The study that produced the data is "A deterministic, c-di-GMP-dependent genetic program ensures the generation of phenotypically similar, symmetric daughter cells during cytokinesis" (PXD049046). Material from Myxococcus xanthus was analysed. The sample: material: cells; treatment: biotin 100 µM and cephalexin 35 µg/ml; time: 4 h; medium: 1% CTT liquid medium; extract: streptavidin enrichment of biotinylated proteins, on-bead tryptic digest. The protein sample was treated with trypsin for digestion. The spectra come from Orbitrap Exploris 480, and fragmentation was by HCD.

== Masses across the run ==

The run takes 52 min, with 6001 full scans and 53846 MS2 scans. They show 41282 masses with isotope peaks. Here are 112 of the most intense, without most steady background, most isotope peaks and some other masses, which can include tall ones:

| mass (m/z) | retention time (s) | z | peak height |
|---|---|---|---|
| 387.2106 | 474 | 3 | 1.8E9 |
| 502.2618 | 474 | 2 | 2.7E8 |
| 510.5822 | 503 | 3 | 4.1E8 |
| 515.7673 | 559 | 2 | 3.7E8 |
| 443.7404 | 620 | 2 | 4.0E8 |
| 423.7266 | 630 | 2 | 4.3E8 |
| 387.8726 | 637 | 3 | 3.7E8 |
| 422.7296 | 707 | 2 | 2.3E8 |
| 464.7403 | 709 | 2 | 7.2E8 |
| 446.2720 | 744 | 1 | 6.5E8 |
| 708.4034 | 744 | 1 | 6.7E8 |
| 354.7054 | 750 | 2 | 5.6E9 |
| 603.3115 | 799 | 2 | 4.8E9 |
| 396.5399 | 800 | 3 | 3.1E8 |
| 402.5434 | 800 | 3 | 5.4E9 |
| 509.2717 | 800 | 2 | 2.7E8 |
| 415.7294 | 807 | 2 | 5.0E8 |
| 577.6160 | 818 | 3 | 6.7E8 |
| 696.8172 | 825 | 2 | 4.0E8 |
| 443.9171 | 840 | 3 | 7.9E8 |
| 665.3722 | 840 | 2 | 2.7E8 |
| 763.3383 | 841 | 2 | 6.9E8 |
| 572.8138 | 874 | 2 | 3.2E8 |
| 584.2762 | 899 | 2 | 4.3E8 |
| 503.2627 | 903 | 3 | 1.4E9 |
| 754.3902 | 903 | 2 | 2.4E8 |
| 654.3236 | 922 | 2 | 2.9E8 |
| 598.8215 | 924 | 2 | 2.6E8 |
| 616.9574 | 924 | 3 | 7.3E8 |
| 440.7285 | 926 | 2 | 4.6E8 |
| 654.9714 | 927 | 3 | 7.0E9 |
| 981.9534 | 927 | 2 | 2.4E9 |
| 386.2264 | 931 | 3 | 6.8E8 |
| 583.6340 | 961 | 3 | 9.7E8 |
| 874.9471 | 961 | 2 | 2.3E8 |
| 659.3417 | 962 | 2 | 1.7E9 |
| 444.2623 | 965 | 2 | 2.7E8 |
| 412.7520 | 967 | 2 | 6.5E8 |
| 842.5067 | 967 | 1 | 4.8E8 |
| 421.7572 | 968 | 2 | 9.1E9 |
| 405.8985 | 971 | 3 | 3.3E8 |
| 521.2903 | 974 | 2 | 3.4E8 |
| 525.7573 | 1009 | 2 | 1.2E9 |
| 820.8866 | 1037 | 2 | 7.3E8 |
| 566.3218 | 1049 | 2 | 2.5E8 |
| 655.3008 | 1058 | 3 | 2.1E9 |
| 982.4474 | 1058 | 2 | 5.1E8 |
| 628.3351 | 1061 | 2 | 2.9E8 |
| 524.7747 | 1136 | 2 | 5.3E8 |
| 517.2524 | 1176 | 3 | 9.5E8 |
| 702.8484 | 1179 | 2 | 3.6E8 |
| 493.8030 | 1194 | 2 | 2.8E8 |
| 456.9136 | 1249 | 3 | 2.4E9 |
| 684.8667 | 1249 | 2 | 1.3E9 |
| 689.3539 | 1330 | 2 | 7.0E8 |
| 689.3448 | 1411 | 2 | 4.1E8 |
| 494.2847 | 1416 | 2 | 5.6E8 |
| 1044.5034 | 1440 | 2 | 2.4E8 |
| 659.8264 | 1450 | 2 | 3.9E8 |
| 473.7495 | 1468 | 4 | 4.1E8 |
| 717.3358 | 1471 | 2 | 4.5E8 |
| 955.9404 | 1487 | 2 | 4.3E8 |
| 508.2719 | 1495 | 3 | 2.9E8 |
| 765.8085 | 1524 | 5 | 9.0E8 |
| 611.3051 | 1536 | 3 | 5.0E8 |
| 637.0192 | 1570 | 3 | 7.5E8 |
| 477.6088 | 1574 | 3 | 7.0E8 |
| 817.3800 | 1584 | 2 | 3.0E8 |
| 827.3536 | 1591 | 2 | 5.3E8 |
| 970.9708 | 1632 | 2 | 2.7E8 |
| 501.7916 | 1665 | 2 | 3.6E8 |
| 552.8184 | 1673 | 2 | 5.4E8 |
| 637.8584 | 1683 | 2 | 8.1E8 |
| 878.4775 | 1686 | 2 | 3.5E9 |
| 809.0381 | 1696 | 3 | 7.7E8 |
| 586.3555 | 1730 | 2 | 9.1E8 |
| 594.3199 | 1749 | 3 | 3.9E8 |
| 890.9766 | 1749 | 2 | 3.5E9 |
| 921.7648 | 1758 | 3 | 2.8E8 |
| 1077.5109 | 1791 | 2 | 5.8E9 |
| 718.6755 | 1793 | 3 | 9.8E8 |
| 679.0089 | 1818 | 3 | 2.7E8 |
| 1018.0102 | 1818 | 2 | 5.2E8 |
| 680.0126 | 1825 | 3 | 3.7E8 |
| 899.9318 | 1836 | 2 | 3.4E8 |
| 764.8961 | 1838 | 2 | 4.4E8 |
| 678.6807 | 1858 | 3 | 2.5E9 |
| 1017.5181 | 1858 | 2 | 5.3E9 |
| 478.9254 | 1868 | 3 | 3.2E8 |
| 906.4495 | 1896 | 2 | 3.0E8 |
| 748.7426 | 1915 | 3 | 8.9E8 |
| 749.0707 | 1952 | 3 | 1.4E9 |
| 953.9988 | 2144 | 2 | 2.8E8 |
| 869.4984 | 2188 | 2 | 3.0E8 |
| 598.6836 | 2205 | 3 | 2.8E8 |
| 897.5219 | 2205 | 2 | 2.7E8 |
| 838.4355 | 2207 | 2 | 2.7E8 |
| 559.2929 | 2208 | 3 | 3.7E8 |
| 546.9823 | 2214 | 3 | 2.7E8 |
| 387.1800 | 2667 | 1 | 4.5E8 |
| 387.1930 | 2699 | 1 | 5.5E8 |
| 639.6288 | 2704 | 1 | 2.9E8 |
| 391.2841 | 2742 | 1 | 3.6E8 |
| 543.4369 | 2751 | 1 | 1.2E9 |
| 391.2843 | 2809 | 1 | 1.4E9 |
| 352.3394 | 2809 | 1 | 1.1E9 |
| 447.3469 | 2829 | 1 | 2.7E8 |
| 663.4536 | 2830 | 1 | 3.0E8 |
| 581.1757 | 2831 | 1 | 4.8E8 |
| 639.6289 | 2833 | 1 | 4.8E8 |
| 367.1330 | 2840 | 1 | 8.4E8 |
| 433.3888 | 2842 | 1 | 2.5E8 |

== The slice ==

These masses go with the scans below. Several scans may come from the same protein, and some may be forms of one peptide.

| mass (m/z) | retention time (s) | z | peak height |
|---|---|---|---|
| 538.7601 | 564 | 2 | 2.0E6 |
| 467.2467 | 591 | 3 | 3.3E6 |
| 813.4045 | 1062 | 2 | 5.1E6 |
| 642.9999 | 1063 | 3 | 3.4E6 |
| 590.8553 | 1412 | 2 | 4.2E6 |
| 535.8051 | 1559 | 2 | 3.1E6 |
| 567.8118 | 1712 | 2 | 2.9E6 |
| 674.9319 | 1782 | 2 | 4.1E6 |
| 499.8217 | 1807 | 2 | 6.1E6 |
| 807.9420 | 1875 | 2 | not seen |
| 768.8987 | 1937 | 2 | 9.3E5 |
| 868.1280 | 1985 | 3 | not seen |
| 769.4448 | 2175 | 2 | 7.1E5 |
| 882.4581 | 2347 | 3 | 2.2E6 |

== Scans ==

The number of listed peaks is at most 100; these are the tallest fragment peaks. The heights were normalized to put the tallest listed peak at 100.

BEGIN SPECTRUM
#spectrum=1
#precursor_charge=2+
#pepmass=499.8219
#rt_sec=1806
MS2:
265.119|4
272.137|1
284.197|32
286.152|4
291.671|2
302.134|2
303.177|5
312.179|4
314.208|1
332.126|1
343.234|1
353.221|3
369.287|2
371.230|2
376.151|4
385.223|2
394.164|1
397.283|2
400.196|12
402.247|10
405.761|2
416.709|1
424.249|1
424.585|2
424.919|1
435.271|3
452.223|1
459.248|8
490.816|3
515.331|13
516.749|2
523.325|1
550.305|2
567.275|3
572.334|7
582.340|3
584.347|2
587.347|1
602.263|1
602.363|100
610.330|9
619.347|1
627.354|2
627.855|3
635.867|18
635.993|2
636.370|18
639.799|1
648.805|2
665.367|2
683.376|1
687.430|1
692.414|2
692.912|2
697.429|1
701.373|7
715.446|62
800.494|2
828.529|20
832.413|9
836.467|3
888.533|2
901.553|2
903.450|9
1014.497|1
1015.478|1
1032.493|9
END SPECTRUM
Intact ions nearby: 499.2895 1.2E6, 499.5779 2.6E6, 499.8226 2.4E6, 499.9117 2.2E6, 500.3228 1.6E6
Hits: {"GLLISLVQR": "firm, 99%"}
Source protein: O-antigen export system permease protein RfbA (rfbA, Q50862)
Assignments:
* 284.20 = b3
* 286.15 = y2-NH3
* 303.18 = y2
* 314.21 = int LIS
* 369.29 = a4
* 385.22 = y3-NH3
* 397.28 = b4
* 402.25 = y3
* 405.76 = y7-H2O++
* 490.82 = p-H2O++
* 515.33 = y4
* 584.35 = y5-H2O
* 602.36 = y5
* 715.45 = y6
* 828.53 = y7
Probable second peptide in the scan: TVYTEAMEIFHR, charge 3, m/z 499.58; its peaks: y2 312.18, y3 459.25, y4 572.33, y5 701.37, y6 832.41, y7 903.45, y8 1032.49

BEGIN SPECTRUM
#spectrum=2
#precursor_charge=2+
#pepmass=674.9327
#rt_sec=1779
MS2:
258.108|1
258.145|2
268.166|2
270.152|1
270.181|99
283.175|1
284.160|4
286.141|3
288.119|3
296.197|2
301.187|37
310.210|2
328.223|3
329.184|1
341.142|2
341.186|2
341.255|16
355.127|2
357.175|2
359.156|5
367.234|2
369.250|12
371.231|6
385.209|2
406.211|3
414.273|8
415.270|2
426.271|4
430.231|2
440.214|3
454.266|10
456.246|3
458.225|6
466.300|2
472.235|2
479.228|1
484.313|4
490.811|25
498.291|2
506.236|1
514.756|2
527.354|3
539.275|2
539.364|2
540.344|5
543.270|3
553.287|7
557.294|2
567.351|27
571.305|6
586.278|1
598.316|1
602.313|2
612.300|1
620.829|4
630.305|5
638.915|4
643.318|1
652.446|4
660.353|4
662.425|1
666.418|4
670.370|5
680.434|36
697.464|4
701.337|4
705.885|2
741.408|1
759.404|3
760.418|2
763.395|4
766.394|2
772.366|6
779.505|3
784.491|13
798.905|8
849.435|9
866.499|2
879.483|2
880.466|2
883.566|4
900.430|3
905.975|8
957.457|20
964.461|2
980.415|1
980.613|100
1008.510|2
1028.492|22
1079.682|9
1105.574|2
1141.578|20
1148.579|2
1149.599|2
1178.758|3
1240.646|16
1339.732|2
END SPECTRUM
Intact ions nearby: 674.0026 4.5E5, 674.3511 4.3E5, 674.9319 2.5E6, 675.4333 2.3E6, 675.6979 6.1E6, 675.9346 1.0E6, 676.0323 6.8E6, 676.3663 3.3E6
Hits: {"VAVVPVSGIIIPGK": "firm, 99%"}
Source protein: Signal peptide peptidase SppA (sppA, Q1D5T3)
Assignments:
* 258.15 = int SGI
* 268.17 = int IPG
* 270.18 = b3
* 283.18 = y3-H2O
* 284.16 = y3-NH3
* 296.20 = int VVP
* 301.19 = y3
* 341.26 = a4
* 367.23 = int AVVP
* 369.25 = b4
* 371.23 = int SGII
* 414.27 = y4
* 454.27 = int PVSGI
* 466.30 = b5
* 490.81 = y10++
* 527.35 = y5
* 540.34 = y11++
* 567.35 = int PVSGII
* 666.42 = p-NH3++
* 680.43 = y7-NH3
* 697.46 = y7
* 784.49 = y8
* 883.57 = y9
* 980.61 = y10
* 1079.68 = y11
* 1178.76 = y12
Probable second peptide in the scan: TLLTADAVVIAGQAASHC[Carbamidomethyl]VK, charge 3, m/z 675.70; its peaks: b3 328.22, y3 406.21, y4 543.27, y5 630.31, y6 701.34, y8 900.43, y9 957.46, y10 1028.49, y11 1141.58, y12 1240.65

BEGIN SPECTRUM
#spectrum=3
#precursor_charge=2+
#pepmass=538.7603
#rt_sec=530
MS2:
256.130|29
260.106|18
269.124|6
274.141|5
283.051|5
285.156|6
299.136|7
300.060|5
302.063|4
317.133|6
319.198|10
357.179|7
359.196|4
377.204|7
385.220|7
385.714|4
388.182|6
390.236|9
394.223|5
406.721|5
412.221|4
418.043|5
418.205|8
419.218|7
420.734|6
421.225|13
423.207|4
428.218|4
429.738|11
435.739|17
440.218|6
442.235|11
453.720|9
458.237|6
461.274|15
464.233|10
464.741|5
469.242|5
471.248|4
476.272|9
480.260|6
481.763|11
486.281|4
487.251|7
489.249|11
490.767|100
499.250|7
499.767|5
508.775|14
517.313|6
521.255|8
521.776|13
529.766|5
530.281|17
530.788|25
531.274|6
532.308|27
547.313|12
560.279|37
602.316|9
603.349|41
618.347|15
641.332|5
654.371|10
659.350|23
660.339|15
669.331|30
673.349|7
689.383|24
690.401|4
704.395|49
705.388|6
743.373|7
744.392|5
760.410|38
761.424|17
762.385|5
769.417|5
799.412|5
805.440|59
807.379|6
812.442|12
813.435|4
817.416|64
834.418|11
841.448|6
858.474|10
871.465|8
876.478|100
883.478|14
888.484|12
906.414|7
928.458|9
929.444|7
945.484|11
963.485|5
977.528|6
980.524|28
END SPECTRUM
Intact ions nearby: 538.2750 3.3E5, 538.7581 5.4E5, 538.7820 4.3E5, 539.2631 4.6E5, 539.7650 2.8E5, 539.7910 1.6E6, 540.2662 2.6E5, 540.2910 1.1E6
Hits: {"MQGTVAAGDAR": "firm, 99%"}
Source protein: Proton/peptide symporter family protein (MXAN_2607, Q1D947)
Assignments:
* 260.11 = b2
* 317.13 = b3
* 418.21 = y4
* 464.23 = y10-H2O++
* 489.25 = y5
* 529.77 = p-H2O++
* 560.28 = y6
* 641.33 = y7-H2O
* 659.35 = y7
* 743.37 = y8-NH3
* 760.41 = y8
* 799.41 = y9-H2O
* 817.42 = y9
* 928.46 = y10-NH3
* 945.48 = y10
Probable second peptide in the scan: STQAAAAVETK, charge 2, m/z 538.78; its peaks: y3 377.20, b4 388.18, y4 476.27, y5 547.31, y6 618.35, y7 689.38, y9 888.48

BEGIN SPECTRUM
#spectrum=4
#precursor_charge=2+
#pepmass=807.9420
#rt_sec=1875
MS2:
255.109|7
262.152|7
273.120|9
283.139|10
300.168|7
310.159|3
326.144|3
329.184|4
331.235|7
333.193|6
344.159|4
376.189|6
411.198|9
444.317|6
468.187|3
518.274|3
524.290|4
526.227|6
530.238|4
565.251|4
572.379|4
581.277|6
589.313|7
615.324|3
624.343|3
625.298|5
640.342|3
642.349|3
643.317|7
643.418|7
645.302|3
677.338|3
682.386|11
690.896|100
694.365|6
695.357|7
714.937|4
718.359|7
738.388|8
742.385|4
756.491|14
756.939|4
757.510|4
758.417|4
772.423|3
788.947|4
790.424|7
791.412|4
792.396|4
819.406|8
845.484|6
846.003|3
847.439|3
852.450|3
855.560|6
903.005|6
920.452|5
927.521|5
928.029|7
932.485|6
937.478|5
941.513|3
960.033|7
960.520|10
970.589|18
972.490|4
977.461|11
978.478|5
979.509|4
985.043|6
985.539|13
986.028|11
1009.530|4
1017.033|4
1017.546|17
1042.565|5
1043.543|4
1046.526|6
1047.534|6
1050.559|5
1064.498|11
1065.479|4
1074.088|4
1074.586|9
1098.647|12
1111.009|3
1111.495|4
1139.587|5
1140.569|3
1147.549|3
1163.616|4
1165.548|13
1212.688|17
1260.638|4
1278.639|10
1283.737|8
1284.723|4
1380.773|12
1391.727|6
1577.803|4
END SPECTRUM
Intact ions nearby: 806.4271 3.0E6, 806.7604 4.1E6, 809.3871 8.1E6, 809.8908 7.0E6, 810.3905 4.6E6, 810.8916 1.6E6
Hits: {"AYPANQDVLAQLIAK": "firm, 99%"}
Source protein: Peptidase, M3 (Thimet oligopeptidase) family (MXAN_7104, Q1CWK6)
Assignments:
* 283.14 = int PAN
* 331.24 = y3
* 411.20 = int PANQ
* 444.32 = y4
* 526.23 = int PANQD
* 572.38 = y5
* 643.42 = y6
* 645.30 = b6
* 682.39 = y13-NH3++
* 690.90 = y13++
* 756.49 = y7
* 772.42 = y14++
* 855.56 = y8
* 970.59 = y9
* 972.49 = b9
* 1098.65 = y10
* 1212.69 = y11
* 1283.74 = y12
* 1380.77 = y13

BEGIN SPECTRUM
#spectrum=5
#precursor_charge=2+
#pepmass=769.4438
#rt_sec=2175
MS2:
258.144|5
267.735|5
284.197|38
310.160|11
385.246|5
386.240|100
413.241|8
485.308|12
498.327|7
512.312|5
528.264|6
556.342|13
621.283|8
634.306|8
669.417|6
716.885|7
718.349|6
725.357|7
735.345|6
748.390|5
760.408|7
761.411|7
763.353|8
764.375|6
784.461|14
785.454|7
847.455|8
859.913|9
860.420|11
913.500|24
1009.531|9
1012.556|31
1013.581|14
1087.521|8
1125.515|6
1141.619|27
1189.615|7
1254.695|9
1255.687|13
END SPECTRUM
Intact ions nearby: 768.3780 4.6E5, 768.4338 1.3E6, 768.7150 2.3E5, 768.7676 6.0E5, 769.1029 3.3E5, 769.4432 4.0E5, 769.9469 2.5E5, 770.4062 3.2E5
Hits: {"GILLEVEDLAVPAAK": "firm, 99%"}
Source protein: Signal peptide peptidase SppA (sppA, Q1D5T3)
Assignments:
* 284.20 = b3
* 386.24 = y4
* 485.31 = y5
* 556.34 = y6
* 669.42 = y7
* 784.46 = y8
* 913.50 = y9
* 1012.56 = y10
* 1141.62 = y11
* 1254.70 = y12

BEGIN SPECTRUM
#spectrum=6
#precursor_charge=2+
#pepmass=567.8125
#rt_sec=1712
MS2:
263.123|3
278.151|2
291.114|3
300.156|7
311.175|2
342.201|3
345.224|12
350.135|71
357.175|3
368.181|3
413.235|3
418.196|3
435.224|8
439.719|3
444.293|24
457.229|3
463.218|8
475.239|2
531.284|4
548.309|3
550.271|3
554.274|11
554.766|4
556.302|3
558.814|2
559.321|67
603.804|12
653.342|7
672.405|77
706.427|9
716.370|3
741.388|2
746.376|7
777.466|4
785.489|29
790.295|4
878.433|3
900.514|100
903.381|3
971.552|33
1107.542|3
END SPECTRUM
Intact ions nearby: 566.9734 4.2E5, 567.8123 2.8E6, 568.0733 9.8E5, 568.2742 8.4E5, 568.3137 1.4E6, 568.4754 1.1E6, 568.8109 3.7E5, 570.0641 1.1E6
Hits: {"YADLLDVVAR": "firm, 99%"}
Source protein: Signal peptide peptidase SppA (sppA, Q1D5T3)
Assignments:
* 300.16 = int ADL
* 342.20 = int DLL
* 345.22 = y3
* 350.14 = b3
* 435.22 = a4
* 444.29 = y4
* 457.23 = int DLLD
* 463.22 = b4
* 559.32 = y5
* 672.41 = y6
* 785.49 = y7
* 900.51 = y8
* 971.55 = y9

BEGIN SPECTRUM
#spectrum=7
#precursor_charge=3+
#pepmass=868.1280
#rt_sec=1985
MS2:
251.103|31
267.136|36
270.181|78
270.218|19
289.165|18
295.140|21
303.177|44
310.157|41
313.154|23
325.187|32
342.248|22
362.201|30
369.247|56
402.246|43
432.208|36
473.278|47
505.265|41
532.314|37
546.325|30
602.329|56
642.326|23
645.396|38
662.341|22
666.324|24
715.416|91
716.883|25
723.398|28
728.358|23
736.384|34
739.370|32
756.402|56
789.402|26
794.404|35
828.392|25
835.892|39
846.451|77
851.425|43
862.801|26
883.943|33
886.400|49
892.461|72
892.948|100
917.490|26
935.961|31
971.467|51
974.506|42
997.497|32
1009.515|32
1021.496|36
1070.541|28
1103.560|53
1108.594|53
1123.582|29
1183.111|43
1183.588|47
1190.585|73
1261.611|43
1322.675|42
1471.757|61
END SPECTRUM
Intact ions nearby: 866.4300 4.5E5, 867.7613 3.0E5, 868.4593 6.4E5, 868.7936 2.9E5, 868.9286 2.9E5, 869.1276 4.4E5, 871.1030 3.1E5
Hits: {"AVVVYISSPGGTPLASEQMLEAVQR": "good, 90%"}
Source protein: Signal peptide peptidase SppA (sppA, Q1D5T3)
Assignments:
* 270.18 = b3
* 303.18 = y2
* 313.15 = int PGGT
* 369.25 = b4
* 402.25 = y3
* 473.28 = y4
* 532.31 = b5
* 602.33 = y5
* 645.40 = b6
* 715.42 = y6
* 736.38 = y13++
* 846.45 = y7
* 883.94 = y17-NH3++
* 892.46 = y17++
* 935.96 = y18++
* 974.51 = y8
* 1103.56 = y9
* 1190.59 = y10
* 1261.61 = y11
* 1471.76 = y13

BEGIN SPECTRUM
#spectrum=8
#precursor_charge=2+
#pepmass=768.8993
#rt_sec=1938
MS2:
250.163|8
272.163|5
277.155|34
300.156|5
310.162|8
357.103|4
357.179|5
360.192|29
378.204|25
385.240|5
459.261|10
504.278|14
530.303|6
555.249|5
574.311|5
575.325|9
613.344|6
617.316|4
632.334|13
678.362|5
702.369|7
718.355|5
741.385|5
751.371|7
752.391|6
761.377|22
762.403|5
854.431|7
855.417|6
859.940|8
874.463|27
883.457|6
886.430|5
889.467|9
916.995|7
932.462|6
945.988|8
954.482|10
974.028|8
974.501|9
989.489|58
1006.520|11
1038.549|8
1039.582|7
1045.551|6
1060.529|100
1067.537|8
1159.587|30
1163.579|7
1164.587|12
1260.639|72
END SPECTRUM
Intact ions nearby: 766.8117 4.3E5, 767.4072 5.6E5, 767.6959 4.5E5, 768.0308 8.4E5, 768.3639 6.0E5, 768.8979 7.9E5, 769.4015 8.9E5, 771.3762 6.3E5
Hits: {"YITVADLEQSLER": "firm, 99%"}
Source protein: VOC domain-containing protein (Q8VQX7)
Assignments:
* 277.16 = b2
* 300.16 = int ADL
* 360.19 = b3-H2O
* 378.20 = b3
* 459.26 = b4-H2O
* 504.28 = y4
* 530.30 = b5-H2O
* 632.33 = y5
* 678.36 = y12-H2O++
* 761.38 = y6
* 874.46 = y7
* 989.49 = y8
* 1060.53 = y9
* 1159.59 = y10
* 1260.64 = y11

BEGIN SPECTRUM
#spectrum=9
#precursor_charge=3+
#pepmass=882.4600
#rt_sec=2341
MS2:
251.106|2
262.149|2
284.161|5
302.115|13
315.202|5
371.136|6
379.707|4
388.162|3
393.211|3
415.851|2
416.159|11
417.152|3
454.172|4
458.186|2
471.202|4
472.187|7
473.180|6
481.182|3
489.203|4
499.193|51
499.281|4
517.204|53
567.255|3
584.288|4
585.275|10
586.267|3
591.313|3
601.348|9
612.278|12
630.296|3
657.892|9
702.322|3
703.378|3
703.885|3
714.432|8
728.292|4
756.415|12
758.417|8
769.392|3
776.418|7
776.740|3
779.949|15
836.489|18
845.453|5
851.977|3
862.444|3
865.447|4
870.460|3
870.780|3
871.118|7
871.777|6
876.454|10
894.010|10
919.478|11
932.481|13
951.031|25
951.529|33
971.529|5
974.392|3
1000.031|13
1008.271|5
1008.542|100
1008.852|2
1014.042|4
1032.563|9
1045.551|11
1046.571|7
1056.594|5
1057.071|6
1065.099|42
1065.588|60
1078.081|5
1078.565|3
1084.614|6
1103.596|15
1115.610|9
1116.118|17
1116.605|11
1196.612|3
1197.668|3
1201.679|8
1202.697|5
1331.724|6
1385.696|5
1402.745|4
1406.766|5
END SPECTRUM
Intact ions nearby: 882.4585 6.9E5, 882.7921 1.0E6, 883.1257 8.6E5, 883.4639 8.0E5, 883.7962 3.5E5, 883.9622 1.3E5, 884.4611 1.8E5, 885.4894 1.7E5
Hits: no reliable match

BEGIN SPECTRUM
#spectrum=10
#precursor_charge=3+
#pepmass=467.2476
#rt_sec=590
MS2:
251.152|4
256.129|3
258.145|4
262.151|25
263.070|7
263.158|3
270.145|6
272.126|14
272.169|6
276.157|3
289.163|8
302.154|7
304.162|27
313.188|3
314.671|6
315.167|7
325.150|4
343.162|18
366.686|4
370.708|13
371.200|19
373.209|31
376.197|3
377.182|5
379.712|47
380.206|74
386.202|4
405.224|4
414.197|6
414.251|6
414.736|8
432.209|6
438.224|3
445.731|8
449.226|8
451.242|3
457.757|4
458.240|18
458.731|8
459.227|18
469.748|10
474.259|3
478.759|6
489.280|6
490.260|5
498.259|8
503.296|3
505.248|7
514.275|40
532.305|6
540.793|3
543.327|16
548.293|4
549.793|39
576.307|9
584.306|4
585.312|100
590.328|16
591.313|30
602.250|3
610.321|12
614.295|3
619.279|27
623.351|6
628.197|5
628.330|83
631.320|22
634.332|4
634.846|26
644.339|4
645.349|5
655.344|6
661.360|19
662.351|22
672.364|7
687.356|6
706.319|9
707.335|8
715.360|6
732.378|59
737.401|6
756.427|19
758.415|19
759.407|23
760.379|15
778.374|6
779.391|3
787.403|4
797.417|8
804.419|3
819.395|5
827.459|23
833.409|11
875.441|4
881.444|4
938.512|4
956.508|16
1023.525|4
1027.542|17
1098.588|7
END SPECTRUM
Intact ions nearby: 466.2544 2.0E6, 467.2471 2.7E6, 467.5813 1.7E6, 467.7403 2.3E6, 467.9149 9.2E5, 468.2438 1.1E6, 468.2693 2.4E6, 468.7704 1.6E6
Hits: {"MVAAAEAKPGTPEK": "firm, 99%"}
Source protein: Proton/peptide symporter family protein (MXAN_2607, Q1D947)
Assignments:
* 256.13 = int PGT
* 258.15 = y2-H2O
* 272.13 = int AAE
* 276.16 = y2
* 302.15 = b3
* 313.19 = int VAAA
* 314.67 = y6++
* 343.16 = int AAAE
* 373.21 = y3
* 405.22 = y8-H2O++
* 469.75 = y9-H2O++
* 474.26 = y4
* 478.76 = y9++
* 514.28 = b11++
* 540.79 = y11-H2O++
* 549.79 = y11++
* 576.31 = y12-H2O++
* 585.31 = y12++
* 610.32 = y6-H2O
* 628.33 = y6
* 634.85 = y13++
* 756.43 = y7
* 827.46 = y8
* 938.51 = y9-H2O
* 956.51 = y9
* 1027.54 = b11
* 1098.59 = y11

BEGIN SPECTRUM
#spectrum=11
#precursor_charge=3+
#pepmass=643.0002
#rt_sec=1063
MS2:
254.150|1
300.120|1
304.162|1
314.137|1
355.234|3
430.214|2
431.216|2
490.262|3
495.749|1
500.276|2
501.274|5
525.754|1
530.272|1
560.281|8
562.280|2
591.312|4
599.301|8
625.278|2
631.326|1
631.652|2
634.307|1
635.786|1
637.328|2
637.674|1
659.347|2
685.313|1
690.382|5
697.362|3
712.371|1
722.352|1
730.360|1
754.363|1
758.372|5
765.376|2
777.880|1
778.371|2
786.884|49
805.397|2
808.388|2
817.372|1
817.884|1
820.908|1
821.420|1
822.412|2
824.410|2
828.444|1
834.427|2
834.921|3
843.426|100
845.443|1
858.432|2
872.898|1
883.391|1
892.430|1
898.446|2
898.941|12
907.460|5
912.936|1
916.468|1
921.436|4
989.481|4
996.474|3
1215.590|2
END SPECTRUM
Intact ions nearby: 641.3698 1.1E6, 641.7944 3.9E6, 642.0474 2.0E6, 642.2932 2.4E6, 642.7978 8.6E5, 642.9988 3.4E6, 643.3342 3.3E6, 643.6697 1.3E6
Hits: {"LQLGGSRPEPSDVTSVER": "firm, 99%"}
Source protein: Signal peptide peptidase SppA (sppA, Q1D5T3)
Assignments:
* 300.12 = int PSD
* 304.16 = y2
* 314.14 = int EPS
* 355.23 = b3
* 490.26 = y4
* 591.31 = y5
* 599.30 = y11-H2O++
* 637.33 = p-NH3+++
* 690.38 = y6
* 754.36 = b15-NH3++
* 758.37 = y14++
* 777.88 = y15-H2O++
* 778.37 = y15-NH3++
* 786.88 = y15++
* 805.40 = y7
* 834.43 = y16-H2O++
* 834.92 = y16-NH3++
* 843.43 = y16++
* 892.43 = y8
* 898.45 = y17-H2O++
* 898.94 = y17-NH3++
* 907.46 = y17++
* 989.48 = y9
* 1215.59 = y11

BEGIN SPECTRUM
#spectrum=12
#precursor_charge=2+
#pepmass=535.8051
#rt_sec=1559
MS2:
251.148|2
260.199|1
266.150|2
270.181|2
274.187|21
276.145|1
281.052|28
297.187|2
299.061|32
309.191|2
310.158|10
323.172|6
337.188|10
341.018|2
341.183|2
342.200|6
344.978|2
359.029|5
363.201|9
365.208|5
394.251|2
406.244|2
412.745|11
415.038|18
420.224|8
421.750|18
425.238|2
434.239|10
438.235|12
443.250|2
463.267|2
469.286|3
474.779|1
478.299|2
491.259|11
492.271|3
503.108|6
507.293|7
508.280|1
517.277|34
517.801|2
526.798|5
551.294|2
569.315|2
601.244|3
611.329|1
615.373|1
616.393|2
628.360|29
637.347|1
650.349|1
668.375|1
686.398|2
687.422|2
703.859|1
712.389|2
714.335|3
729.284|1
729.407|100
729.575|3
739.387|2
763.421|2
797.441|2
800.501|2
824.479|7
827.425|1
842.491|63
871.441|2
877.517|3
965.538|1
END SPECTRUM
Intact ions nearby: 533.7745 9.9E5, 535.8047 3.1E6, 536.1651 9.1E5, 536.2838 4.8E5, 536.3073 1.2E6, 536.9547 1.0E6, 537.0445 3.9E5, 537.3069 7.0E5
Hits: {"DLLTK[Biotin]VR": "good, 90%"}
Source protein: O-antigen export system permease protein RfbA (rfbA, Q50862)
Assignments:
* 274.19 = y2
* 342.20 = b3
* 365.21 = y4++
* 412.75 = y5-H2O++
* 421.75 = y5++
* 425.24 = b4-H2O
* 443.25 = b4
* 469.29 = y6-H2O++
* 526.80 = p-H2O++
* 569.32 = int LTK[Biotin]
* 611.33 = y3-NH3
* 628.36 = y3
* 729.41 = y4
* 824.48 = y5-H2O
* 842.49 = y5

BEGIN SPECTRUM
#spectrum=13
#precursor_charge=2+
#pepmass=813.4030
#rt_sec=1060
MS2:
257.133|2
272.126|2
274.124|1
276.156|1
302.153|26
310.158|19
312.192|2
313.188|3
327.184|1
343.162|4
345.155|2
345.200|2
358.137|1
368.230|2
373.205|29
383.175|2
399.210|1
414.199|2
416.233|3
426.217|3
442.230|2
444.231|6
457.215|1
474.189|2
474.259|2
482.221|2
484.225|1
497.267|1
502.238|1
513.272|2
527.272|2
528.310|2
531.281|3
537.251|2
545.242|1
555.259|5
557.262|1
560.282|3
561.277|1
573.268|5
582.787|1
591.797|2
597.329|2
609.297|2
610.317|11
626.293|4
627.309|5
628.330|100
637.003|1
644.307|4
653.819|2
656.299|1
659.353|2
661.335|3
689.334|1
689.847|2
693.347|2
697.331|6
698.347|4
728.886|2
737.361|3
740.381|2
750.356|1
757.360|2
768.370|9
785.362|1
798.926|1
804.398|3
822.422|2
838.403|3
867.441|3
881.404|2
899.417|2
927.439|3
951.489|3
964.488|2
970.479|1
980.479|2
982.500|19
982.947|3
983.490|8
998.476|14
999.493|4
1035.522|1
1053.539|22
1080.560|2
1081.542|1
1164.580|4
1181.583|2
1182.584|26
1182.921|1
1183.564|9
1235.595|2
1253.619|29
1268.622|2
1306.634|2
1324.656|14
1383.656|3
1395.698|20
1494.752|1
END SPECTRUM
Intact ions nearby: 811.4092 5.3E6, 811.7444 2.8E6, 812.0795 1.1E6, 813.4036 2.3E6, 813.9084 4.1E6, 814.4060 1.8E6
Against scan 10, the neutral mass is about 226.07 Da heavier. The peaks in common include that scan's b3, y2, y3, y4 and y6. Moved by the same mass, divided by the ion's charge: scan 10's b11 to 1253.62, b11++ to 627.31, y7 to 982.50, y8 to 1053.54, y9 to 1182.58.
Hits: {"MVAAAEAK[Biotin]PGTPEK": "good, 90%"}
Source protein: Proton/peptide symporter family protein (MXAN_2607, Q1D947)
Assignments:
* 272.13 = int AAE
* 276.16 = y2
* 302.15 = b3
* 313.19 = int VAAA
* 343.16 = int AAAE
* 373.21 = y3
* 416.23 = a5
* 426.22 = b5-H2O
* 444.23 = b5
* 474.26 = y4
* 482.22 = int PGTPE
* 513.27 = y5-H2O
* 527.27 = y8++
* 531.28 = y5
* 555.26 = b6-H2O
* 573.27 = b6
* 582.79 = y9-H2O++
* 591.80 = y9++
* 610.32 = y6-H2O
* 626.29 = b7-H2O
* 627.31 = b11++
* 628.33 = y6
* 644.31 = b7
* 653.82 = y11-H2O++
* 689.33 = y12-H2O++
* 689.85 = y12-NH3++
* 698.35 = y12++
* 804.40 = p-H2O++
* 964.49 = y7-H2O
* 970.48 = a8
* 980.48 = b8-H2O
* 982.50 = y7
* 998.48 = b8
* 1035.52 = y8-H2O
* 1053.54 = y8
* 1164.58 = y9-H2O
* 1182.58 = y9
* 1235.60 = b11-H2O
* 1253.62 = b11
* 1306.63 = y11-H2O
* 1324.66 = y11
* 1395.70 = y12
* 1494.75 = y13

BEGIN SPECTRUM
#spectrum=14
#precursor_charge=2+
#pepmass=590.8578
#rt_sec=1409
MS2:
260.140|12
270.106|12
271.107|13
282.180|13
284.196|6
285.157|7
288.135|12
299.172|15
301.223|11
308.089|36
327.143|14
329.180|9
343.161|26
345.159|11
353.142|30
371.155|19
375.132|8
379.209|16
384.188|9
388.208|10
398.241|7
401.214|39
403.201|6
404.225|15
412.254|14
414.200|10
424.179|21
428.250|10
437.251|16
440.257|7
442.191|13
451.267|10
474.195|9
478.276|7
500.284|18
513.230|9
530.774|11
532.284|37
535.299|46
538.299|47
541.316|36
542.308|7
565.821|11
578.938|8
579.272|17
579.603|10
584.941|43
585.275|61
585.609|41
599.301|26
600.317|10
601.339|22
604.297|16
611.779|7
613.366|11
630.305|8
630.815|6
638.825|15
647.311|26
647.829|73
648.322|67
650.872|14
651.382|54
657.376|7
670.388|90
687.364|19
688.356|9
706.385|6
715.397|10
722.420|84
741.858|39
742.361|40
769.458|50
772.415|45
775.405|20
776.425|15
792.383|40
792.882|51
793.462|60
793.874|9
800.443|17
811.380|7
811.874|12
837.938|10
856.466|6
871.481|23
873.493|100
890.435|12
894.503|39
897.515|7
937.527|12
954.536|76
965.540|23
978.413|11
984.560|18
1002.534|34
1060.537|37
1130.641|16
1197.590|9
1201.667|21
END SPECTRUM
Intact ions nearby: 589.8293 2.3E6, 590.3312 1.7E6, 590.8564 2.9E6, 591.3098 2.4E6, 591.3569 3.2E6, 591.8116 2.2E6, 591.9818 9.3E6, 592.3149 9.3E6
Hits: {"LLGQVGLVPER": "good, 90%"}
Source protein: Proton/peptide symporter family protein (MXAN_2607, Q1D947)
Assignments:
* 284.20 = b3
* 384.19 = y3-NH3
* 401.21 = y3
* 412.25 = b4
* 440.26 = y8-H2O++
* 500.28 = y4
* 613.37 = y5
* 670.39 = y6
* 769.46 = y7
* 897.52 = y8
* 954.54 = y9
Probable second peptide in the scan: ESATAALSYLR, charge 2, m/z 591.31; its peaks: y3 451.27, y4 538.30, y5 651.38, y6 722.42, y7 793.46, y8 894.50, y9 965.54

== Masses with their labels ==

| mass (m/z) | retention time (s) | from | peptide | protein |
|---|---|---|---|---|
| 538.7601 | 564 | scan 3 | MQGTVAAGDAR | Proton/peptide symporter family protein (Q1D947) |
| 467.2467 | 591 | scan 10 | MVAAAEAKPGTPEK | Proton/peptide symporter family protein (Q1D947) |
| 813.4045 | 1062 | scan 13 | MVAAAEAK[Biotin]PGTPEK | Proton/peptide symporter family protein (Q1D947) |
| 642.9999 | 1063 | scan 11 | LQLGGSRPEPSDVTSVER | sppA |
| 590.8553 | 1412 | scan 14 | LLGQVGLVPER | Proton/peptide symporter family protein (Q1D947) |
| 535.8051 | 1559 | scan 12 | DLLTK[Biotin]VR | rfbA |
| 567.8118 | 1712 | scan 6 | YADLLDVVAR | sppA |
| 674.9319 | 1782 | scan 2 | VAVVPVSGIIIPGK | sppA |
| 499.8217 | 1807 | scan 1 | GLLISLVQR | rfbA |
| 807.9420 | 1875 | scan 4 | AYPANQDVLAQLIAK | Peptidase, M3 (Thimet oligopeptidase) family (Q1CWK6) |
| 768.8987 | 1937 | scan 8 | YITVADLEQSLER | VOC domain-containing protein (Q8VQX7) |
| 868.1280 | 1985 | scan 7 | AVVVYISSPGGTPLASEQMLEAVQR | sppA |
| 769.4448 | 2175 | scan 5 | GILLEVEDLAVPAAK | sppA |
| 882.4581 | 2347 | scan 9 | unknown | - |

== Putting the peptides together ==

- Scans 1 and 12: 2 peptides of O-antigen export system permease protein RfbA (rfbA, Q50862). These scans cover residues 13-21 and 93-99 of its 260 residues.
- Scans 2, 5, 6, 7 and 11: 5 peptides of Signal peptide peptidase SppA (sppA, Q1D5T3). These scans cover residues 70-87, 103-117, 223-232, 314-327 and 354-378 of its 605 residues.
- Scans 3, 10, 13 and 14: 3 peptides of Proton/peptide symporter family protein (MXAN_2607, Q1D947). These scans cover residues 1-11 and 201-225 of its 462 residues.